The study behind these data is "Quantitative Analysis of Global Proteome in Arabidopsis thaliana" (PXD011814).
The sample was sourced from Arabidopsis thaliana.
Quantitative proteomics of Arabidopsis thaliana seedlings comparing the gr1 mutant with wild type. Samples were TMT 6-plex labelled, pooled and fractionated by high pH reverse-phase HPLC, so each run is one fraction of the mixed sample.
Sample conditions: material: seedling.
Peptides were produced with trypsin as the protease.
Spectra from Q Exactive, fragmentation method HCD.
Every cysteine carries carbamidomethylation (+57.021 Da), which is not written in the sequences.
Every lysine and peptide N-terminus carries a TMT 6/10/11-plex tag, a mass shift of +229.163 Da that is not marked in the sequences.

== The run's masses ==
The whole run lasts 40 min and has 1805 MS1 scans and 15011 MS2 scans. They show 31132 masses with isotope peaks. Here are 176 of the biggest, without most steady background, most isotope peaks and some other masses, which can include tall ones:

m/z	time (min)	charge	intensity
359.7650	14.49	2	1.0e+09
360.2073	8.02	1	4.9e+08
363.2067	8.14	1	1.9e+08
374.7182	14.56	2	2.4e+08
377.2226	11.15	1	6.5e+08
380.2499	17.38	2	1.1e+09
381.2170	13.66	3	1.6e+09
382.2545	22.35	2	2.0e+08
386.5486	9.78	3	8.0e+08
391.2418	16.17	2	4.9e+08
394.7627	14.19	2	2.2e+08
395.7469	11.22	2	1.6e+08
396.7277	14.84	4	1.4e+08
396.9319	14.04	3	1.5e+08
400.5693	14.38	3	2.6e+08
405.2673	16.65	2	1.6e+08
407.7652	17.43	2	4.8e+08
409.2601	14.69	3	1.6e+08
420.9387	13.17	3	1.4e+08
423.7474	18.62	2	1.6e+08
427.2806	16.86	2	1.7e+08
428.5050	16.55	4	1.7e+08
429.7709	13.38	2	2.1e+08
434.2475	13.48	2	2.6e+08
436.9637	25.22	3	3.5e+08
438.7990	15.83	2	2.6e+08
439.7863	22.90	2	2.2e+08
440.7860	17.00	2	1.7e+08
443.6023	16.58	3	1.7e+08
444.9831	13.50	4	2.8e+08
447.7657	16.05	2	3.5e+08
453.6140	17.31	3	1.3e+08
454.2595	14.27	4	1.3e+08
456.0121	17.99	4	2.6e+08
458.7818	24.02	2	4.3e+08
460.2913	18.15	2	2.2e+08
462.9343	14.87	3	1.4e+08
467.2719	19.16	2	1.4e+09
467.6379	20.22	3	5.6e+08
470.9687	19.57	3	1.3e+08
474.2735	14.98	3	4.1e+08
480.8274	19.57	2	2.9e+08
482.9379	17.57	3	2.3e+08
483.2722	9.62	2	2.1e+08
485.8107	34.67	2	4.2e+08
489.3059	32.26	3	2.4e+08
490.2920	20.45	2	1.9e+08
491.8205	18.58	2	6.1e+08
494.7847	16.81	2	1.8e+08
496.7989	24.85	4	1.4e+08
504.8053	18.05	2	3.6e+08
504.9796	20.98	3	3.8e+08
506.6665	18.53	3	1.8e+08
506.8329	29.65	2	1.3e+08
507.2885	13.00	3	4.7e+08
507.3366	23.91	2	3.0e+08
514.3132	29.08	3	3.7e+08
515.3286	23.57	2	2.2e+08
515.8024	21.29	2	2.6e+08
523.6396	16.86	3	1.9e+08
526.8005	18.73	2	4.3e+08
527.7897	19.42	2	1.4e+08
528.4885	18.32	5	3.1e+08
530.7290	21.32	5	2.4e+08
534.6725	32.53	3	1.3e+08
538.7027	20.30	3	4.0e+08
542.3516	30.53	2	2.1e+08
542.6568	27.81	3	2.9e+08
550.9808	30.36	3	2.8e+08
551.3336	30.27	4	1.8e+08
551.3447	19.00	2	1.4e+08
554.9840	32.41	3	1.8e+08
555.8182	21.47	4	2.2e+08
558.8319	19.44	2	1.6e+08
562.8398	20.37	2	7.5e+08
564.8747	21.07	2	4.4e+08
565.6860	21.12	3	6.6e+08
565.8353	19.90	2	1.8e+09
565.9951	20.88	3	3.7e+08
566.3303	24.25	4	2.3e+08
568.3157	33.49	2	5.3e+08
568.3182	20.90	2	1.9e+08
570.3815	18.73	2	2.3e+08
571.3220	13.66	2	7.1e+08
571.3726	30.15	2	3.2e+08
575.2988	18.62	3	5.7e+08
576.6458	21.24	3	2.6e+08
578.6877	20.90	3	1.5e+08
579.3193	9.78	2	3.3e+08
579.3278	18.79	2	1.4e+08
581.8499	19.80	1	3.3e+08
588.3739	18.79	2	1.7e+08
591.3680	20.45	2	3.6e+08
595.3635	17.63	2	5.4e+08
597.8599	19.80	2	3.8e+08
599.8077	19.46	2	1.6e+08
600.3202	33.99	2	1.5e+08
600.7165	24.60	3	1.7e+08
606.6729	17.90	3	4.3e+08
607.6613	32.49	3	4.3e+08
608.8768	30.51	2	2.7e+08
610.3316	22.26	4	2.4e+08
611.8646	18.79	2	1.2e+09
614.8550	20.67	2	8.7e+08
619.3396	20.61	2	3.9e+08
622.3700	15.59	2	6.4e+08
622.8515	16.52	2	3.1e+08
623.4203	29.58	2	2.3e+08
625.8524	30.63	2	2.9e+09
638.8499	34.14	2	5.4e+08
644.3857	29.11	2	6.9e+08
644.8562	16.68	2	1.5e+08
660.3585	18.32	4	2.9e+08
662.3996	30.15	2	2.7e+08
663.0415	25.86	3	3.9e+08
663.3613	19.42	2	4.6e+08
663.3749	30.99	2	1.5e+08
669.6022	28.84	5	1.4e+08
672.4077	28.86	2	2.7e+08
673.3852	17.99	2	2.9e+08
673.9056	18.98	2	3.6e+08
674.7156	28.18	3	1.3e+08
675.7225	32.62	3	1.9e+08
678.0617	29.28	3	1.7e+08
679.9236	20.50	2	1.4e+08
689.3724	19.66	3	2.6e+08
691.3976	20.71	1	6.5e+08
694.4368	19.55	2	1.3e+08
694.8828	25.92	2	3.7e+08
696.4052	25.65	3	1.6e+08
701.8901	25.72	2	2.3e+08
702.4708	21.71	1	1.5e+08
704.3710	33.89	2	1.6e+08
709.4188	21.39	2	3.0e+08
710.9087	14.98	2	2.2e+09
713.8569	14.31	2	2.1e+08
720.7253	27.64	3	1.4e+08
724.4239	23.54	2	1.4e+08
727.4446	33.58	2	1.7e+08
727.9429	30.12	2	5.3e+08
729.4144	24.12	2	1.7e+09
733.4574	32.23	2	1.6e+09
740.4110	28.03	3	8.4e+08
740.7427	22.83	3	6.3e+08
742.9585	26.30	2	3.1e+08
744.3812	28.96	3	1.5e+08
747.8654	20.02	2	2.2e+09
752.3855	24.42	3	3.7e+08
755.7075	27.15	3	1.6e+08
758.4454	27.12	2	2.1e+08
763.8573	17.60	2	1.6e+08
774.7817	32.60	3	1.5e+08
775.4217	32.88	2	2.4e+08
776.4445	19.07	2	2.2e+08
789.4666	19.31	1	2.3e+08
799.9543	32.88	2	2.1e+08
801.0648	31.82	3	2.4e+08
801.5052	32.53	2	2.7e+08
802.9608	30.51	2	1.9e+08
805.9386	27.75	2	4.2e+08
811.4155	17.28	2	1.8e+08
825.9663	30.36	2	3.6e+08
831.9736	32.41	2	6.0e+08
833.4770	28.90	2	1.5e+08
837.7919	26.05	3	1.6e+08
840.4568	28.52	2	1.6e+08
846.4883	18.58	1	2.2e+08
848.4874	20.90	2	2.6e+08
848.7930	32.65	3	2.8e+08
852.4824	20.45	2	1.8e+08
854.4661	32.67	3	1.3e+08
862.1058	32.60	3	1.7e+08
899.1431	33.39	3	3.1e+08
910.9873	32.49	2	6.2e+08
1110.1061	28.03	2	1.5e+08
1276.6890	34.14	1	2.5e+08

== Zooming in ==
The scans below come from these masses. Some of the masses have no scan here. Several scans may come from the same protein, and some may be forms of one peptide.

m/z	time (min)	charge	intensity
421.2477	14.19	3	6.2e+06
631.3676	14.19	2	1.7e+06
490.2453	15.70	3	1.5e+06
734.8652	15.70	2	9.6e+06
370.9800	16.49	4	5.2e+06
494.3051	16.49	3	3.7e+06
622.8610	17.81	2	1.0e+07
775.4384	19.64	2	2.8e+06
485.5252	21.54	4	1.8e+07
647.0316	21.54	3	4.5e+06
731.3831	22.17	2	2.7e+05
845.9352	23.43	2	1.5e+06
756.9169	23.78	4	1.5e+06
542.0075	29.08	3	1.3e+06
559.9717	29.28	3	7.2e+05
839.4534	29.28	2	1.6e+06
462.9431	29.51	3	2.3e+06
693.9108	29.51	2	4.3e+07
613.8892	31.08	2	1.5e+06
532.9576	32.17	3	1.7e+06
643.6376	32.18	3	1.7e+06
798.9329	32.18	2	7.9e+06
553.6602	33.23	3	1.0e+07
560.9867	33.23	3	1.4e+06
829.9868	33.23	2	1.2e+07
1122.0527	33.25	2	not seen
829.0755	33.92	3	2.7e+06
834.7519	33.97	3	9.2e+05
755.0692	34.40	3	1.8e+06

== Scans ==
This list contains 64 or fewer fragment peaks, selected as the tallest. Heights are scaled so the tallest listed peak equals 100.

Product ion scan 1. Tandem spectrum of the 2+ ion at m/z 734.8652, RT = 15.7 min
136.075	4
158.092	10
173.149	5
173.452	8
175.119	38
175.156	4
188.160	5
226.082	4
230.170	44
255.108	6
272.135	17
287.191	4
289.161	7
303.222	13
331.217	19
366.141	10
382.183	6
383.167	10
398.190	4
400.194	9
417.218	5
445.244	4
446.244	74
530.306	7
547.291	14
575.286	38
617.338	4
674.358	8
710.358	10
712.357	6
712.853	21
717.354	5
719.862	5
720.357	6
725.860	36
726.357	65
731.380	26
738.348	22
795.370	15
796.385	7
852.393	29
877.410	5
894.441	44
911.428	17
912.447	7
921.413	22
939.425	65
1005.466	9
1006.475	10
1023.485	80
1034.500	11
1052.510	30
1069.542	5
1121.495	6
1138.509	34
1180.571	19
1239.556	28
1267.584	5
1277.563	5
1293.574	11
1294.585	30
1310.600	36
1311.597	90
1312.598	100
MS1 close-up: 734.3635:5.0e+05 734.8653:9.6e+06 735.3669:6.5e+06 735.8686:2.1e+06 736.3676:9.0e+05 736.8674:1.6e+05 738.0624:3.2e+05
Annotation: imm(Y) 136.075, y1-NH3 158.092, y1 175.119, cleaved tag 230.170, y2-NH3 272.135, y2 289.161, a1 303.222, b1 331.217, y3-NH3 400.194, y3 417.218, b2 446.244, y4 530.306, a3 547.291, b3 575.286, y5 617.338, y6 674.358, a4 710.358, p-H2O^2 725.860, p-NH3^2 726.357, y7 731.380, b4 738.348, b5 795.370, b6 852.393, y8-NH3 877.410, y8 894.441, a7 911.428, b7-H2O 921.413, b7 939.425, y9-H2O 1005.466, y9-H2O M+1 1006.475, y9 1023.485, b8-H2O 1034.500, b8 1052.510, y10-NH3 1121.495, y10 1138.509, b9 1180.571
Sequences that fit:
  TDEYGGSLQNR (high, 99%)

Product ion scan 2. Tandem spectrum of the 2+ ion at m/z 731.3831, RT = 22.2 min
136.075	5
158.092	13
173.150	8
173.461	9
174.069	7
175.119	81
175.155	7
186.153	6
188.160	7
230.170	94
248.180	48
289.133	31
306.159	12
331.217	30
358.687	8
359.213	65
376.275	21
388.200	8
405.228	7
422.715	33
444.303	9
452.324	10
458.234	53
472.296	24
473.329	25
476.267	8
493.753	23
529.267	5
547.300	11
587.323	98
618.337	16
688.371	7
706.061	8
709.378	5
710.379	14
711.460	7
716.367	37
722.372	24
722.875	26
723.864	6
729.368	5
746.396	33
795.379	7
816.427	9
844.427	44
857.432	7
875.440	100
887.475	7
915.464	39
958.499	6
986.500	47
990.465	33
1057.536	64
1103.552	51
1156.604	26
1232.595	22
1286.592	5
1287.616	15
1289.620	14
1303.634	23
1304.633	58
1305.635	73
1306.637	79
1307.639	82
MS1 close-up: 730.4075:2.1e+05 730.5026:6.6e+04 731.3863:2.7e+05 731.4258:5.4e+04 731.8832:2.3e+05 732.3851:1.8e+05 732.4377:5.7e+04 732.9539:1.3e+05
Annotation: y1-NH3 158.092, y1 175.119, cleaved tag 230.170, y2-NH3 289.133, y2 306.159, a1 331.217, b1 359.213, y3-NH3 388.200, y3 405.228, a2 444.303, b2 472.296, y4 476.267, y5 547.300, b3 587.323, y6 618.337, a4 688.371, b4 716.367, p-H2O^2 722.372, p-NH3^2 722.875, y7-NH3 729.368, y7 746.396, a5 816.427, b5 844.427, y8-H2O 857.432, y8 875.440, b6 915.464, a7 958.499, b7 986.500, y9 990.465, b8 1057.536, y10 1103.552, b9 1156.604
Sequences that fit:
  ELDEQAAAVMR (high, 99%)

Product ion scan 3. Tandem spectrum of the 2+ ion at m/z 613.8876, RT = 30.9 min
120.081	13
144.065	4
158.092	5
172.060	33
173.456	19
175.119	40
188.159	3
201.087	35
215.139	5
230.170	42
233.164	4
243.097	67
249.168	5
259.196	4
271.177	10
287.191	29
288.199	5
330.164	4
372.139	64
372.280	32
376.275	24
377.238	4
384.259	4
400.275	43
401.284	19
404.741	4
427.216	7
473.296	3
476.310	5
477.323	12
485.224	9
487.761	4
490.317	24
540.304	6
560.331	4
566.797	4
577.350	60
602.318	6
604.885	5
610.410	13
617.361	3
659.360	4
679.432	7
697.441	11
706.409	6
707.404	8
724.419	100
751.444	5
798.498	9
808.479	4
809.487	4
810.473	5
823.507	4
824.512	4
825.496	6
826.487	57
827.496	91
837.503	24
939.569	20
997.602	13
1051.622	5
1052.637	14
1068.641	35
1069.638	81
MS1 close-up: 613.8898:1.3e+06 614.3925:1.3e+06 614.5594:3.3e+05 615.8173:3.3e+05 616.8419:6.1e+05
Annotation: y1-NH3 158.092, y1 175.119, cleaved tag 230.170, a1 259.196, y2-NH3 271.177, b1 287.191, y2 288.199, LSE internal 330.164, a2 372.280, y3-NH3 384.259, b2 400.275, y3 401.284, PLSE internal 427.216, PLSEI internal 540.304, p-H2O^2 604.885, b4 610.410, y5 617.361, b5-H2O 679.432, b5 697.441, b6-H2O 808.479, y7-H2O 809.487, y7-NH3 810.473, b6 826.487, y7 827.496, b7 939.569
Sequences that fit:
  GIPLSEILR (high, 99%)

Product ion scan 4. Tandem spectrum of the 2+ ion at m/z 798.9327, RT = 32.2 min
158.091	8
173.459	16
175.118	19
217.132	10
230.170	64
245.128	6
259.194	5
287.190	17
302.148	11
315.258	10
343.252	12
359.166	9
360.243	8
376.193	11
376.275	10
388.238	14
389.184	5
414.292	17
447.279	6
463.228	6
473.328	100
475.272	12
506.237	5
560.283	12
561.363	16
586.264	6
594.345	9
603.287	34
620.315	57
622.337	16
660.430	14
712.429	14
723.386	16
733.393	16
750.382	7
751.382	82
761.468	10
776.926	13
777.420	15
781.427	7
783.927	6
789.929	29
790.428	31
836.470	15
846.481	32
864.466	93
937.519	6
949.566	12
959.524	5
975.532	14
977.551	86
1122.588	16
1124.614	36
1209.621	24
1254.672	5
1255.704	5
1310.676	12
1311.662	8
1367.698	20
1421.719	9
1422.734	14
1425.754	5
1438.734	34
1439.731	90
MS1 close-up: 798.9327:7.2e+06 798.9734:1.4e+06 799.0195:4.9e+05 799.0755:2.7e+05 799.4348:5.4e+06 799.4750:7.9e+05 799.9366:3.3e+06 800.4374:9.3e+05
Annotation: y1-NH3 158.091, y1 175.118, PF-CO internal 217.132, cleaved tag 230.170, PF internal 245.128, a1 259.194, b1 287.190, y3-NH3 302.148, y4-NH3 359.166, a2 360.243, y4 376.193, b2 388.238, PFGS internal 389.184, a3 447.279, b3 475.272, y5-NH3 506.237, a4 594.345, y6-NH3 603.287, y6 620.315, b4 622.337, a5 723.386, y7 733.393, b5 751.382, p-H2O^2 789.929, p-NH3^2 790.428, a6 836.470, y8 846.481, b6 864.466, b7-H2O 959.524, y9 975.532, b7 977.551, y10 1122.588, y11 1209.621, y12 1310.676, b12 1422.734
Sequences that fit:
  GTSFELLPFGSGR (high, 99%)

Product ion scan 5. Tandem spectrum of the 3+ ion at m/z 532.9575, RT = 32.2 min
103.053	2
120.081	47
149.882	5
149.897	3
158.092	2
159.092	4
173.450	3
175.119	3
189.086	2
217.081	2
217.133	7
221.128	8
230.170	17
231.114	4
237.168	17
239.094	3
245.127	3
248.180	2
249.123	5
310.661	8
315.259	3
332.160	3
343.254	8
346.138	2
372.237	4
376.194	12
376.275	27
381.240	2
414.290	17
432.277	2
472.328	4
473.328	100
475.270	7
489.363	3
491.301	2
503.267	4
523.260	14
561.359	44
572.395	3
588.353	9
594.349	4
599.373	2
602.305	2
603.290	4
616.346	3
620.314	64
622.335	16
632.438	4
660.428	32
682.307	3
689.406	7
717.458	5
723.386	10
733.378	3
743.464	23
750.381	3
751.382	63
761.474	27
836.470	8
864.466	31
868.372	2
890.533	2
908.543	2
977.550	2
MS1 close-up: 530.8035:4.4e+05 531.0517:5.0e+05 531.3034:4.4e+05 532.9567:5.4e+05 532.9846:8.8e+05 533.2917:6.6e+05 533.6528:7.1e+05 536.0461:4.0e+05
The same neutral mass as scan 4, in a different charge state and at about the same time. Recurring here: scan 4's b3, b4, b5, b6, b7, y1, y4 and y6.
Annotation: imm(F) 120.081, y1-NH3 158.092, y1 175.119, cleaved tag 230.170, y6^2 310.661, y4 376.194, b3 475.270, y5 523.260, a4 594.349, y6-H2O 602.305, y6-NH3 603.290, y6 620.314, b4 622.335, a5 723.386, b5-H2O 733.378, b5 751.382, a6 836.470, b6 864.466, b7 977.550
Sequences that fit:
  GTSFELLPFGSGR (high, 99%)

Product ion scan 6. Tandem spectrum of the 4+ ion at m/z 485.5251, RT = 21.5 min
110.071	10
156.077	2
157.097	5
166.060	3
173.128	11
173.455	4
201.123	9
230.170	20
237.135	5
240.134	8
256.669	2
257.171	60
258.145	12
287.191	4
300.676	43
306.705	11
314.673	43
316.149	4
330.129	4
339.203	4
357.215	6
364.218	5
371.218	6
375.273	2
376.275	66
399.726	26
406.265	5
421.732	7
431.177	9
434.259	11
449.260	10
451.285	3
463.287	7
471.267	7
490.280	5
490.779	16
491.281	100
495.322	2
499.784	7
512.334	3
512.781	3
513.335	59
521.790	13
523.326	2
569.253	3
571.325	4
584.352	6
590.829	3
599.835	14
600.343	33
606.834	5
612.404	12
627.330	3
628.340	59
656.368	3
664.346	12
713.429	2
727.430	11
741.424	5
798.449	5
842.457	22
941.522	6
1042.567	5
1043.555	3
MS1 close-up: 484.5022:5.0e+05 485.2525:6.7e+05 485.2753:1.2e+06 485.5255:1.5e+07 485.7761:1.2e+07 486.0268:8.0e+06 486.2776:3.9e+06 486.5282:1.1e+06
Annotation: imm(H) 110.071, GV internal 157.097, VT-CO internal 173.128, VT internal 201.123, cleaved tag 230.170, VH internal 237.135, GVT-H2O internal 240.134, y2^2 257.171, GVT internal 258.145, b1 287.191, y3^2 306.705, b4^2 314.673, TVD internal 316.149, VDD internal 330.129, GVTV internal 357.215, y4^2 364.218, b5^2 371.218, y1 376.275, b6^2 399.726, a2 406.265, y5^2 421.732, TVDD internal 431.177, b2 434.259, b7^2 449.260, a3 463.287, y6^2 471.267, b8-H2O^2 490.779, b3 491.281, y2-H2O 495.322, b8^2 499.784, y7-H2O^2 512.781, y2 513.335, y7^2 521.790, y8^2 571.325, y9-H2O^2 590.829, y9^2 599.835, a4 600.343, b10^2 606.834, y3 612.404, b4 628.340, b11^2 664.346, a5 713.429, y4 727.430, b5 741.424, b6 798.449, y5 842.457, y6 941.522, y7 1042.567
Sequences that fit:
  GFGHIGVTVDDVHK (high, 99%)

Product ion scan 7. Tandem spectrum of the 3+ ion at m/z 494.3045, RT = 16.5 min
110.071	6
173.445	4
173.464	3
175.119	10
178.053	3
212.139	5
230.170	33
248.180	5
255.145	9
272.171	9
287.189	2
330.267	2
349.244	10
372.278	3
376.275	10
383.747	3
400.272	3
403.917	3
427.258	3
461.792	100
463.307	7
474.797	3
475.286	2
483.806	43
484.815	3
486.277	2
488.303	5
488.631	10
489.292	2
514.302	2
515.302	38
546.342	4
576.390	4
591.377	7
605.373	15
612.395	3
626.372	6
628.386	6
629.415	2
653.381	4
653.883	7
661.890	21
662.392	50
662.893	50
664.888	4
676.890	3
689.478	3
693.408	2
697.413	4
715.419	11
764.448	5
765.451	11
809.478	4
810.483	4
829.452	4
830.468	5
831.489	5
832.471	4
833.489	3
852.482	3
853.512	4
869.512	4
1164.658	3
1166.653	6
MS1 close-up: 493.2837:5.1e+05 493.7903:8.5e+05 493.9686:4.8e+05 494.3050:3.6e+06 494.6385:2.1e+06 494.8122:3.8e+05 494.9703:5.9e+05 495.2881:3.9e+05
Annotation: imm(H) 110.071, y1 175.119, cleaved tag 230.170, y2-NH3 255.145, y2 272.171, b1 287.189, a2 372.278, y4^2 383.747, b2 400.272, y5^2 427.258, y6-H2O^2 474.797, y6-NH3^2 475.286, y6^2 483.806, p-H2O^3 488.303, p-NH3^3 488.631, b3 515.302, b7^2 605.373, y3-NH3 612.395, b4 628.386, b5-H2O 697.413, b5 715.419, b6 852.482, y5 853.512
Sequences that fit:
  GIDLSHKPR (high, 99%)

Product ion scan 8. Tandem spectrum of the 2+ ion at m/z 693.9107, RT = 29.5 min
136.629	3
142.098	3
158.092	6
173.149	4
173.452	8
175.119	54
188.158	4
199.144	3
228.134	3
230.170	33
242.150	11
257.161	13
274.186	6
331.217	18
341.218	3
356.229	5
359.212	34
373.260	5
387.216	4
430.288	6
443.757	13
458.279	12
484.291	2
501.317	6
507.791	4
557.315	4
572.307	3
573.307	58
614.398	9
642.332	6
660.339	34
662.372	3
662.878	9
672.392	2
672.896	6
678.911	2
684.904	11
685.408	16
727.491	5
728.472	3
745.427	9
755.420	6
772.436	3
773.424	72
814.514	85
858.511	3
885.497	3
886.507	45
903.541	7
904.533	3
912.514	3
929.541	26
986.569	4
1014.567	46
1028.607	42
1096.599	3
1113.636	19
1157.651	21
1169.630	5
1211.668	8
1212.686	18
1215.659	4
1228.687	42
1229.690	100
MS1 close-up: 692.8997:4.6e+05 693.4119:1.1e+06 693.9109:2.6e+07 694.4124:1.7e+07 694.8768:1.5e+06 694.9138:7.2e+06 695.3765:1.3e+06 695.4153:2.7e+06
Annotation: y1-NH3 158.092, y1 175.119, VV internal 199.144, QV internal 228.134, cleaved tag 230.170, LQ internal 242.150, y2-NH3 257.161, y2 274.186, a1 331.217, LQV internal 341.218, y3-NH3 356.229, b1 359.212, a2 430.288, b2 458.279, y4-NH3 484.291, y4 501.317, b3 573.307, y5 614.398, b4-H2O 642.332, b4 660.339, p-H2O^2 684.904, p-H2O^2 M+1 685.408, a5 745.427, b5-H2O 755.420, b5 773.424, y7 814.514, a6 858.511, b6 886.507, y8-NH3 912.514, y8 929.541, a7 986.569, b7 1014.567, y9 1028.607, b8-NH3 1096.599, b8 1113.636
Sequences that fit:
  EVDSILQVVR (high, 99%)

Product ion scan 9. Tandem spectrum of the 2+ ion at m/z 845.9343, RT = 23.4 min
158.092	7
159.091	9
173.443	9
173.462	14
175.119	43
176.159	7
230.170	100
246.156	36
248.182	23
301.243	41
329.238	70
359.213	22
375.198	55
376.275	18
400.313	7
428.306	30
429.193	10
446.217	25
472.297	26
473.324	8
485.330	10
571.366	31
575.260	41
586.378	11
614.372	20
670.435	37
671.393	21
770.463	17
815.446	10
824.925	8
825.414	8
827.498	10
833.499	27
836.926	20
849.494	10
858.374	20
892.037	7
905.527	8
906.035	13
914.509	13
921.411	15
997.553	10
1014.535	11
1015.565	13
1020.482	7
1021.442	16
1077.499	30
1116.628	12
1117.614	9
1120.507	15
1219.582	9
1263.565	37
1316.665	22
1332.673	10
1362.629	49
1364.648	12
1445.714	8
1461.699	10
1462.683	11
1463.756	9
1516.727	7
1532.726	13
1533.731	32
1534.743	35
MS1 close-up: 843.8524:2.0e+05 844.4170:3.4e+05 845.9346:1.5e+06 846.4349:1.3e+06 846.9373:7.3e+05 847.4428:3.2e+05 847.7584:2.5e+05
Annotation: y1-NH3 158.092, imm(W) 159.091, y1 175.119, cleaved tag 230.170, y2 246.156, a1 301.243, b1 329.238, y3 375.198, a2 400.313, b2 428.306, b3 485.330, a4 586.378, b4 614.372, b5 671.393, b6 770.463, p-H2O^2 836.926, b8 914.509, y8 921.411, b9-H2O 997.553, b9 1015.565, y9 1020.482, y10 1077.499, y12 1263.565, b11 1316.665, y13 1362.629, b12 1445.714, b13 1516.727
Sequences that fit:
  VVGEGVGSTWDEAR (high, 99%)

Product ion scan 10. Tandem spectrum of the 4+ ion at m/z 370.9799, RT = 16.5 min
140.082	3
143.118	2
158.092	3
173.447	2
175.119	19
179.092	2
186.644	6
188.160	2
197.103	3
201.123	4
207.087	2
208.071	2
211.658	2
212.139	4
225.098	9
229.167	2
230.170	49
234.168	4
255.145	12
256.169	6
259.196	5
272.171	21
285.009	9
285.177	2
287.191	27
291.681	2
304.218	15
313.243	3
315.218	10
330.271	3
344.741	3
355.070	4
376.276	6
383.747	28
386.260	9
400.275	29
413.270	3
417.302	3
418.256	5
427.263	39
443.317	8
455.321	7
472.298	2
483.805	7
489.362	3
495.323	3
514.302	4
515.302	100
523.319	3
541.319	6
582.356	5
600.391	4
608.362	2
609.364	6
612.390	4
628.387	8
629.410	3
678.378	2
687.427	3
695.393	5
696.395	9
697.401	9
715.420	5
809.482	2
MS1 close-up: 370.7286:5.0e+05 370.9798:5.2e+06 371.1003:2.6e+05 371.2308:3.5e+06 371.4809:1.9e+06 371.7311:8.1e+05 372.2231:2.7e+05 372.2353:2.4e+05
The same neutral mass as scan 7, at another charge and at about the same time. The peaks in common include that scan's b3, b4, b5, y1, y2, y4^2, y5^2 and y6^2.
Annotation: y1-NH3 158.092, y1 175.119, SH-CO internal 197.103, LS internal 201.123, SH-H2O internal 207.087, SH internal 225.098, cleaved tag 230.170, y2-NH3 255.145, y4^3 256.169, a1 259.196, y2 272.171, y5^3 285.177, b1 287.191, y3^2 315.218, y4^2 383.747, b2 400.275, y5-H2O^2 418.256, y5^2 427.263, KP internal 455.321, y6^2 483.805, HK internal 495.323, b3 515.302, y7^2 541.319, SHK internal 582.356, a4 600.391, b4 628.387, a5 687.427, b5-H2O 697.401, b5 715.420
Sequences that fit:
  GIDLSHKPR (high, 99%)

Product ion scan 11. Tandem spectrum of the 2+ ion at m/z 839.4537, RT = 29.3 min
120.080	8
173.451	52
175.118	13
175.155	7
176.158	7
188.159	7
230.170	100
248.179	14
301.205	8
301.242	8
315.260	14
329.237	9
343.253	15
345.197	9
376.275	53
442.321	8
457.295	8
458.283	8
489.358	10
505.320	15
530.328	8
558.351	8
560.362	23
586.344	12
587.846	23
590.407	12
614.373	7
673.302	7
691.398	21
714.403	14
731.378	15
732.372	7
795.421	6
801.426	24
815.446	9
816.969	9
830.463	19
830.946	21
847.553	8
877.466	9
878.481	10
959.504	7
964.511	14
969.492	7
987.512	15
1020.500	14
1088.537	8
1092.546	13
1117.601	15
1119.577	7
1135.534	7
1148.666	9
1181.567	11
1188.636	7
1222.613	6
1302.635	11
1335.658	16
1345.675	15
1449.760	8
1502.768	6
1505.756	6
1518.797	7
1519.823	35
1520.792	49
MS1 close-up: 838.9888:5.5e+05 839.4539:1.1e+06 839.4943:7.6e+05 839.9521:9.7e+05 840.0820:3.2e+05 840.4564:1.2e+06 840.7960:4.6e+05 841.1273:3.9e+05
Annotation: cleaved tag 230.170, a1 315.260, b1 343.253, y1 376.275, b2 457.295, y2 505.320, a3 558.351, b3 586.344, y3 691.398, b4 714.403, b5 801.426, p-H2O^2 830.463, p-NH3^2 830.946, y4 877.466, y5 964.511, b6-H2O 969.492, b6 987.512, y6 1092.546, b8 1302.635, y8 1335.658
Sequences that fit:
  LNEQSWWEK (high, 99%)

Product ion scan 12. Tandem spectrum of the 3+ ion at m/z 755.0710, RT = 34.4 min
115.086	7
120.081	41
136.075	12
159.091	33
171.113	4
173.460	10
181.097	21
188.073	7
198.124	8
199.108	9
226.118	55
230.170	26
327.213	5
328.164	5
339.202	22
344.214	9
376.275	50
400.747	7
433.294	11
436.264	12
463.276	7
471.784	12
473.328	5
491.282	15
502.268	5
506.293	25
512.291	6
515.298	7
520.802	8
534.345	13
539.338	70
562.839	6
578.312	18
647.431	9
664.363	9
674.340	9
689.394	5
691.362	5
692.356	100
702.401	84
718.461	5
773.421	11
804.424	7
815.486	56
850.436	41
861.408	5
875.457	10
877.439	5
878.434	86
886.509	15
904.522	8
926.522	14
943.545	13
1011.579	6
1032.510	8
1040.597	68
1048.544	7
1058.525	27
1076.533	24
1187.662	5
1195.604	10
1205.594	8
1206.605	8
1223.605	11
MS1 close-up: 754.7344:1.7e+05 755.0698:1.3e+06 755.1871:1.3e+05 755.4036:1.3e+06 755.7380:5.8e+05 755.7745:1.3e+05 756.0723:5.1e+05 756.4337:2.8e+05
Annotation: imm(F) 120.081, imm(Y) 136.075, imm(W) 159.091, PT-CO internal 171.113, PT-H2O internal 181.097, PQ-CO internal 198.124, PT internal 199.108, PQ internal 226.118, cleaved tag 230.170, PQL internal 339.202, b1 344.214, y1 376.275, b2 491.282, PQLY internal 502.268, y6-NH3^2 512.291, y6^2 520.802, y2 539.338, b3 578.312, a4 664.363, b4-H2O 674.340, b4 692.356, y3 702.401, y4 815.486, a5 850.436, b5-NH3 861.408, b5 878.434, y5-NH3 926.522, y5 943.545, y6 1040.597, a7 1048.544, b7-H2O 1058.525, b7 1076.533, y7 1187.662, a8 1195.604, b8-H2O 1205.594, b8-H2O M+1 1206.605, b8 1223.605
Sequences that fit:
  NFSNWPTFPQLYYK (high, 99%)

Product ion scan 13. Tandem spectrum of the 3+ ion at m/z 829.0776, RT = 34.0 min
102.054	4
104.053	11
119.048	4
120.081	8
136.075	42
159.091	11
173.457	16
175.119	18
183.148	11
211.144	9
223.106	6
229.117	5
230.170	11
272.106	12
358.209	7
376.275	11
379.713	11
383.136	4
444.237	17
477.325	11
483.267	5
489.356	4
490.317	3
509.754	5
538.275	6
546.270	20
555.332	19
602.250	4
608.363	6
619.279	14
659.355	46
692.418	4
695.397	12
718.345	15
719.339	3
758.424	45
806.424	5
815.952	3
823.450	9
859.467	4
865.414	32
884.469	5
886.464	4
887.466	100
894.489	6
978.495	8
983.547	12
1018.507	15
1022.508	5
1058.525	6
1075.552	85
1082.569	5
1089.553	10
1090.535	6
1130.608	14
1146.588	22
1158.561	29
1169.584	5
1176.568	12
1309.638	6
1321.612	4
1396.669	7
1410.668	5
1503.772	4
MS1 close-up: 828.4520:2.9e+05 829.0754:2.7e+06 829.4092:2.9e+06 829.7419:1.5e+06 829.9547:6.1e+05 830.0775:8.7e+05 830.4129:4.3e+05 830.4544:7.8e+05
Annotation: imm(E) 102.054, imm(M) 104.053, imm(F) 120.081, imm(Y) 136.075, y1 175.119, PL-CO internal 183.148, PL internal 211.144, DI internal 229.117, cleaved tag 230.170, PLF internal 358.209, y9^2 538.275, b3 546.270, y5-NH3 602.250, y5 619.279, b4 659.355, y6 718.345, b5 758.424, a6 859.467, y7 865.414, b6 887.466, y8 978.495, b7 1018.507, y9-NH3 1058.525, y9 1075.552, b8 1089.553, y10 1146.588, b9-H2O 1158.561, b9 1176.568, y11 1309.638, b10-H2O 1321.612, y12 1396.669, b11 1410.668
Sequences that fit:
  NSDIVEMASYAPLFVNTNDR (high, 99%)

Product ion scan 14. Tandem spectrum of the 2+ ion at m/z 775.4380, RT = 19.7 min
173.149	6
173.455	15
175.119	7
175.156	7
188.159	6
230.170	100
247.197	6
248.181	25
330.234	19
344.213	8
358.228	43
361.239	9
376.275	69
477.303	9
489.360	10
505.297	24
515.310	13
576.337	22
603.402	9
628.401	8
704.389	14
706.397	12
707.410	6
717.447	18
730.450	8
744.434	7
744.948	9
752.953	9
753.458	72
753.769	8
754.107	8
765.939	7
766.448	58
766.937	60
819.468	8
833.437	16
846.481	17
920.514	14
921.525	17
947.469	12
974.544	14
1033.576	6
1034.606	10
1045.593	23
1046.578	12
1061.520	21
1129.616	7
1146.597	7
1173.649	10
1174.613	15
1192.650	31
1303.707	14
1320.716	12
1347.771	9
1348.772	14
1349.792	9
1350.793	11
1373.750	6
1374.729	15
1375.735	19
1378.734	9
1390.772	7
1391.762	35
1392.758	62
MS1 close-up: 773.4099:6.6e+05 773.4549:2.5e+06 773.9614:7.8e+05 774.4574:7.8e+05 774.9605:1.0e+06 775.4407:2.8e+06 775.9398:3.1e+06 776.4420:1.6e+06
Annotation: cleaved tag 230.170, a1 330.234, b1 358.228, y1 376.275, a2 477.303, y2 489.360, b2 505.297, b3 576.337, y3 603.402, b4 704.389, y4 717.447, p-NH3^2 766.937, b5 833.437, y5 846.481, b6 947.469, y6 974.544, y7 1045.593, b7 1061.520, b8 1174.613, y8 1192.650
Sequences that fit:
  QFAQENNLK (high, 99%)

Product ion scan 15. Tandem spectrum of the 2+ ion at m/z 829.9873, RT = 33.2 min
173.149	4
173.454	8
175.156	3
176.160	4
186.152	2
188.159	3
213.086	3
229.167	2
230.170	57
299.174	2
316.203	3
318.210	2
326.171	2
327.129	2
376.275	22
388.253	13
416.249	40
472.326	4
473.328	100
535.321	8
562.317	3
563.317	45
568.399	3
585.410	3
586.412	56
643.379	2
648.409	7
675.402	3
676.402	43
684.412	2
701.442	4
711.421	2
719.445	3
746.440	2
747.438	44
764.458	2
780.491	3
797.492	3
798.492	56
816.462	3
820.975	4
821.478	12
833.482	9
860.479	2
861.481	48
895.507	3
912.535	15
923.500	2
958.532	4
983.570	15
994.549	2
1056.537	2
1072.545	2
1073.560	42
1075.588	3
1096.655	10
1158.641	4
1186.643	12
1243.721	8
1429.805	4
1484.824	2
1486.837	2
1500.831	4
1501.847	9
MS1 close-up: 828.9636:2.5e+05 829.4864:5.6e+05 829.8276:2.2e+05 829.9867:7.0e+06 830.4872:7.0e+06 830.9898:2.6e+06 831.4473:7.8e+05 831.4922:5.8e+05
Annotation: PD internal 213.086, cleaved tag 230.170, PDL internal 326.171, NPD internal 327.129, y1 376.275, a1 388.253, b1 416.249, y2 473.328, a2 535.321, b2 563.317, y3-H2O 568.399, y3 586.412, a3 648.409, b3 676.402, y4-NH3 684.412, y4 701.442, a4 719.445, b4 747.438, y5 798.492, p-H2O^2 820.975, p-NH3^2 821.478, a5 833.482, b5 861.481, y6-NH3 895.507, y6 912.535, b6 958.532, y7 983.570, b7-NH3 1056.537, b7 1073.560, y8 1096.655, b8 1186.643, y9 1243.721
Sequences that fit:
  WFLANPDLPK (high, 99%)

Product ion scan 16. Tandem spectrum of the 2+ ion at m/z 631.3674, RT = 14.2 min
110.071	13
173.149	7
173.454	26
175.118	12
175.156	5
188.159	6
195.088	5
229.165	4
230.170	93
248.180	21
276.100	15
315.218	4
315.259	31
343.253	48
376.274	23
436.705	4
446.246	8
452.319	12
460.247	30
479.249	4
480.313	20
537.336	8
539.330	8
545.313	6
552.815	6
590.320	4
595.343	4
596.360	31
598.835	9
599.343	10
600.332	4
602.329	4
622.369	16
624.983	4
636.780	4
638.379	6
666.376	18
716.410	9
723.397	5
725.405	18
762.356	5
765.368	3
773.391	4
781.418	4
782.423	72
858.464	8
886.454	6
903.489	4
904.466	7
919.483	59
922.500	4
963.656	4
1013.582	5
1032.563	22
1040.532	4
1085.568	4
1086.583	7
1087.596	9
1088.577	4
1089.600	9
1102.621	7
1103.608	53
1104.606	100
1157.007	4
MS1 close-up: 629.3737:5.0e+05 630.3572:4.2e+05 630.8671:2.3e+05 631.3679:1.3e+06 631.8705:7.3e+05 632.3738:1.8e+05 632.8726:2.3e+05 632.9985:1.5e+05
Annotation: imm(H) 110.071, HG internal 195.088, cleaved tag 230.170, a1 315.259, b1 343.253, y1 376.274, a2 452.319, y6^2 460.247, b2 480.313, b3 537.336, y3 596.360, p-H2O^2 622.369, a4 638.379, b4 666.376, b5 723.397, y4 725.405, y5 782.423, a6 858.464, b6 886.454, y6 919.483
Sequences that fit:
  LHGEGYK (high, 99%)

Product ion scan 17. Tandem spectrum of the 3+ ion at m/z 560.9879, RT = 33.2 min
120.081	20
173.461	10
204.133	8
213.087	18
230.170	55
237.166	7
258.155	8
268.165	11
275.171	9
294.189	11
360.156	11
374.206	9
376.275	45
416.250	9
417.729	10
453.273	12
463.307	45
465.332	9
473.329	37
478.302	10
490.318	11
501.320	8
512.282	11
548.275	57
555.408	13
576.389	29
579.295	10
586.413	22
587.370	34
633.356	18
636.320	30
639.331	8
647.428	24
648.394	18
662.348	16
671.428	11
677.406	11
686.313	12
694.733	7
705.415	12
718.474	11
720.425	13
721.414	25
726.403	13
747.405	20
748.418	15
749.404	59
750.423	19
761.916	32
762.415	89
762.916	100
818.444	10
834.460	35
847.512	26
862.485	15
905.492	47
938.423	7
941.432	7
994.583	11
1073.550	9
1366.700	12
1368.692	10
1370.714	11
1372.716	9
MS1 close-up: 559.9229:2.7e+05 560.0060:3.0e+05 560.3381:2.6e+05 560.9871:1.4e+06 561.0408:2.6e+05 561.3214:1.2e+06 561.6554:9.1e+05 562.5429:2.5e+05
Annotation: imm(F) 120.081, cleaved tag 230.170, y2^2 237.166, y1 376.275, b1 416.250, y2 473.329, y3 586.413, y9^2 633.356, y4-H2O 705.415
Sequences that fit:
  WFLANPDLPK with a sodium ion in place of a proton (+21.982 Da); the site is not settled (very low, 30%)

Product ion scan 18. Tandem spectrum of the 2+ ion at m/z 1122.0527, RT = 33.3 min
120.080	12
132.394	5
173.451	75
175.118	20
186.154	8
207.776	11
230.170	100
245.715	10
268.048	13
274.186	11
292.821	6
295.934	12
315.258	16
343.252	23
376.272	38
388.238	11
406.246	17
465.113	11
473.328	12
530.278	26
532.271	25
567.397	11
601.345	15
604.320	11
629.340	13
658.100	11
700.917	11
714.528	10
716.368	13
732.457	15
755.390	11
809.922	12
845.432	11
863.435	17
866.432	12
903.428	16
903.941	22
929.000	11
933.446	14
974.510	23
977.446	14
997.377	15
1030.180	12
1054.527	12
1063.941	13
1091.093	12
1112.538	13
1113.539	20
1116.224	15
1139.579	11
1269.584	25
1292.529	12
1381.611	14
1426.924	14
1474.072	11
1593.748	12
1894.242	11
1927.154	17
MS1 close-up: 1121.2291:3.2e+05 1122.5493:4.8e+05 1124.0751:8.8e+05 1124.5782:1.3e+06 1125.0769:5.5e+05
Annotation: imm(F) 120.080, y1 175.118, cleaved tag 230.170, y2 274.186, a2 388.238, b3 530.278, y4 532.271, a4 601.345, b4 629.340, b5 716.368, b6-H2O 845.432, b6 863.435, b7-NH3 903.428, y8 974.510, p-NH3^2 1113.539, b10 1269.584
Sequences that fit:
  GENVSFGSFDILTDEEVR (fairly high, 90%)

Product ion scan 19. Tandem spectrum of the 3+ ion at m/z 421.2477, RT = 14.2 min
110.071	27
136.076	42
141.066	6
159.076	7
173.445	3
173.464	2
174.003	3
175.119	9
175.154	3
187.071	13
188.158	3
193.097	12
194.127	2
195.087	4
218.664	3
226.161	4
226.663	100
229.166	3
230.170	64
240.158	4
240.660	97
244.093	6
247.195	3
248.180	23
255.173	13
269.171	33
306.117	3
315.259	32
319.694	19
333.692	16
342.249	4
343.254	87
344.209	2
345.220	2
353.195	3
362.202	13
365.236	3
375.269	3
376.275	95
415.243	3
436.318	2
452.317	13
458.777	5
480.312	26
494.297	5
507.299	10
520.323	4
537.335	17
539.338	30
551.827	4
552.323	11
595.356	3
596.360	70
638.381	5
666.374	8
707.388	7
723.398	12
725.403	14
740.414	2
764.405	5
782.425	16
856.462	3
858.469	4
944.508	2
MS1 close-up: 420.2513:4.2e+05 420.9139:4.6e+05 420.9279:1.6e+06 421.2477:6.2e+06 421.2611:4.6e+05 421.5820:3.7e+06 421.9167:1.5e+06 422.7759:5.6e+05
The same neutral mass as scan 16, in a different charge state and at about the same time. Shared peaks include that scan's b2, b3, b4, b5, y1, y3, y4 and y5.
Annotation: imm(H) 110.071, imm(Y) 136.076, GE-CO internal 159.076, GE internal 187.071, HG internal 195.087, cleaved tag 230.170, b2^2 240.660, GEG internal 244.093, b3^2 269.171, a1 315.259, b4^2 333.692, b1 343.254, b5-H2O^2 353.195, b5^2 362.202, y1 376.275, p-H2O^3 415.243, a2 452.317, b2 480.312, b3 537.335, y2 539.338, y3 596.360, a4 638.381, b4 666.374, y4-H2O 707.388, b5 723.398, y4 725.403, y5 782.425
Sequences that fit:
  LHGEGYK (high, 99%)

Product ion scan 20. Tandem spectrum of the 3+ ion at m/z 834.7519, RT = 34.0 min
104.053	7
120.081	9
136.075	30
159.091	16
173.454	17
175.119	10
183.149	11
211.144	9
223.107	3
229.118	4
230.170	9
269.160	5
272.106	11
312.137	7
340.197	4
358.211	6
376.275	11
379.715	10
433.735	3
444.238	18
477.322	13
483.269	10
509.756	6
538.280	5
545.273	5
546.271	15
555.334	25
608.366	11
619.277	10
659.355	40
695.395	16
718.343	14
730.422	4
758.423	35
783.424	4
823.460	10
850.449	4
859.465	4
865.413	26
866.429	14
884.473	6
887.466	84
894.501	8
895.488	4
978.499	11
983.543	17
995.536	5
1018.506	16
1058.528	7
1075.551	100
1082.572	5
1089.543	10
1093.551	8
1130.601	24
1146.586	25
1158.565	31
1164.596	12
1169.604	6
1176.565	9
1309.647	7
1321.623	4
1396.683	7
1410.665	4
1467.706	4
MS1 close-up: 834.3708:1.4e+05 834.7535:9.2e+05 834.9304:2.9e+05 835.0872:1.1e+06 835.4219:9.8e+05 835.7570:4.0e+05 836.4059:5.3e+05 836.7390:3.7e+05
Annotation: imm(M) 104.053, imm(F) 120.081, imm(Y) 136.075, y1 175.119, PL-CO internal 183.149, PL internal 211.144, DI internal 229.118, cleaved tag 230.170, PLF internal 358.211, y9^2 538.280, b3 546.271, y5 619.277, b4 659.355, y6 718.343, b5 758.423, a6 859.465, y7 865.413, b6 887.466, y8 978.499, y9-NH3 1058.528, y9 1075.551, y10 1146.586, y11 1309.647, y12 1396.683
Sequences that fit:
  NSDIVEM[Oxidation]ASYAPLFVNTNDR with an M+1 precursor (fairly high, 90%)

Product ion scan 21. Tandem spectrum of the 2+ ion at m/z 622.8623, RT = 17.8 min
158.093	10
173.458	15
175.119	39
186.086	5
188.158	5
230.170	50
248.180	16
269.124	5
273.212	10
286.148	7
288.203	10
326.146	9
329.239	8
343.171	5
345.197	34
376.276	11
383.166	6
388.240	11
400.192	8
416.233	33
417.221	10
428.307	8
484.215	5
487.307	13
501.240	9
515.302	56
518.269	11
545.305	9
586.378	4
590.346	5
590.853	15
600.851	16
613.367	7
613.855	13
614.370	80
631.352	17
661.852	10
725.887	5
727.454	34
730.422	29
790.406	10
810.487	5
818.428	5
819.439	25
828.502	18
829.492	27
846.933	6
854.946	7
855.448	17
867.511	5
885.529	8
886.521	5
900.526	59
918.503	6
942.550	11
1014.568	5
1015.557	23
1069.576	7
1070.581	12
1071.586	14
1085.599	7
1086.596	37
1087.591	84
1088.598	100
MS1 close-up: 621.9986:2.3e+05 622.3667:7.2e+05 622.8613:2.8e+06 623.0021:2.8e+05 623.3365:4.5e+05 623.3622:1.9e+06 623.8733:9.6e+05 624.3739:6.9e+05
Annotation: y1-NH3 158.093, y1 175.119, GQ internal 186.086, cleaved tag 230.170, y2-NH3 286.148, y3-NH3 343.171, b1 345.197, a2 388.240, y4-NH3 400.192, b2 416.233, y4 417.221, a3 487.307, y5-NH3 501.240, b3 515.302, y5 518.269, a4 586.378, p-H2O^2 613.855, b4 614.370, y6 631.352, b5 727.454, y7 730.422, b6-H2O 810.487, b6 828.502, y8 829.492, b7-H2O 867.511, b7 885.529, y9 900.526, b8 942.550
Sequences that fit:
  DAVVLTGGQR (high, 99%)

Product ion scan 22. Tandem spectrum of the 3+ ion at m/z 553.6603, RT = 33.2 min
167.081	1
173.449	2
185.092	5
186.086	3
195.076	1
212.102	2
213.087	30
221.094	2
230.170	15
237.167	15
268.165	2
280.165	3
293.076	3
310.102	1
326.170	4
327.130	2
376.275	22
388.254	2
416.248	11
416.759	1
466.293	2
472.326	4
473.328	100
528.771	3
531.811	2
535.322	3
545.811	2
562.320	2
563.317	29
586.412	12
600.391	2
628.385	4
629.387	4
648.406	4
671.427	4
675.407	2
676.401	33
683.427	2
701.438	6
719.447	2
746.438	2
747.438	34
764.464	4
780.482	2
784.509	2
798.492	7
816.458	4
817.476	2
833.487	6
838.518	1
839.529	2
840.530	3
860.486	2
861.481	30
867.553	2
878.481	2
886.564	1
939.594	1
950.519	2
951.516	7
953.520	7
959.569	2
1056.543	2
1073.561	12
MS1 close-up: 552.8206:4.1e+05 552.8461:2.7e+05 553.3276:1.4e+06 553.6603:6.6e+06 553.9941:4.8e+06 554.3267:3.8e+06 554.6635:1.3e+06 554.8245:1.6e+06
The same neutral mass as scan 15, in a different charge state and at about the same time. The peaks in common include scan 15's b4, b5, b7, y1, y2, y3, y4 and y5.
Annotation: PD-CO internal 185.092, AN internal 186.086, NP internal 212.102, PD internal 213.087, cleaved tag 230.170, y2^2 237.167, PDL internal 326.170, NPD internal 327.130, y1 376.275, a1 388.254, b1 416.248, y2 473.328, a2 535.322, b2 563.317, y3 586.412, a3 648.406, b3 676.401, y4-H2O 683.427, y4 701.438, a4 719.447, b4 747.438, y5-H2O 780.482, y5 798.492, a5 833.487, b5 861.481, b7-NH3 1056.543, b7 1073.561
Sequences that fit:
  WFLANPDLPK (high, 99%)

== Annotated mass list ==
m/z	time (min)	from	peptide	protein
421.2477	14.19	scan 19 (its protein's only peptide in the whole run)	LHGEGYK	STR10 (rests on one peptide)
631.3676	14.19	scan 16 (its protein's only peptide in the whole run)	LHGEGYK	STR10 (rests on one peptide)
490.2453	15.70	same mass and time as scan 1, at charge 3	TDEYGGSLQNR	OPR1 (or a close relative)
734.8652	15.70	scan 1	TDEYGGSLQNR	OPR1 (or a close relative)
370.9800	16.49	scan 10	GIDLSHKPR	RIBA2
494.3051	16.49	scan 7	GIDLSHKPR	RIBA2
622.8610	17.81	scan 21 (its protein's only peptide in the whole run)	DAVVLTGGQR	PER69 (rests on one peptide)
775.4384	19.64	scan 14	QFAQENNLK	RIBA2
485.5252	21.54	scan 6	GFGHIGVTVDDVHK	At1g08110
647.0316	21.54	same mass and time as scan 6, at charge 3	GFGHIGVTVDDVHK	At1g08110
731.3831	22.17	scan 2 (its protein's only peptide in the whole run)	ELDEQAAAVMR	PDE334 (rests on one peptide)
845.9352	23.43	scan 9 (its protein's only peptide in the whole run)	VVGEGVGSTWDEAR	CPL1 (rests on one peptide)
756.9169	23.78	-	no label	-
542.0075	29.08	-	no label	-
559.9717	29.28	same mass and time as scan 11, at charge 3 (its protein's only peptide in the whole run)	LNEQSWWEK	ESV1 (rests on one peptide)
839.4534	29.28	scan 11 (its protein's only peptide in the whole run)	LNEQSWWEK	ESV1 (rests on one peptide)
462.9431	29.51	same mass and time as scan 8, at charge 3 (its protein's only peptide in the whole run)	EVDSILQVVR	ENGD-2 (rests on one peptide)
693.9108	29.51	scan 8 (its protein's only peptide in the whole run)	EVDSILQVVR	ENGD-2 (rests on one peptide)
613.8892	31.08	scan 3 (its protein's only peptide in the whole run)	GIPLSEILR	NIA1 (rests on one peptide)
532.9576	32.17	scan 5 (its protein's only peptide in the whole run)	GTSFELLPFGSGR	CYP71B6 (rests on one peptide)
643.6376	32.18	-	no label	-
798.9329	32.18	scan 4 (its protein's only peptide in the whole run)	GTSFELLPFGSGR	CYP71B6 (rests on one peptide)
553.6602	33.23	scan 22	WFLANPDLPK	OPR1 (or a close relative)
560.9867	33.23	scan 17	WFLANPDLPK with a sodium ion in place of a proton (+21.982 Da); the site is not settled (only a guess)	OPR1 (or a close relative), if the peptide is right
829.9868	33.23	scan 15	WFLANPDLPK	OPR1 (or a close relative)
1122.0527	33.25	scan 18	GENVSFGSFDILTDEEVR	GRXS17
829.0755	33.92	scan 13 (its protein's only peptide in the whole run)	NSDIVEMASYAPLFVNTNDR	ASD1 (rests on one peptide)
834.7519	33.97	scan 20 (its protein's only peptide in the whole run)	NSDIVEM[Oxidation]ASYAPLFVNTNDR with an M+1 precursor	ASD1 (rests on one peptide)
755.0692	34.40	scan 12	NFSNWPTFPQLYYK	GRXS17

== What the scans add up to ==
- Scans 1, 15 and 22: 2 peptides of 12-oxophytodienoate reductase 1 (OPR1, Q8LAH7). These scans cover residues 202-212 and 328-337 of its 372 residues. Each could also come from a close relative. Scan 17 may belong here too.
- Scans 7, 10 and 14: 2 peptides of Monofunctional riboflavin biosynthesis protein RIBA 2, chloroplastic (RIBA2, Q6NLQ7). These scans cover residues 285-293 and 402-410 of its 476 residues.
- Scans 12 and 18: 2 peptides of Monothiol glutaredoxin-S17 (GRXS17, Q9ZPH2). These scans cover residues 428-445 and 450-463 of its 488 residues.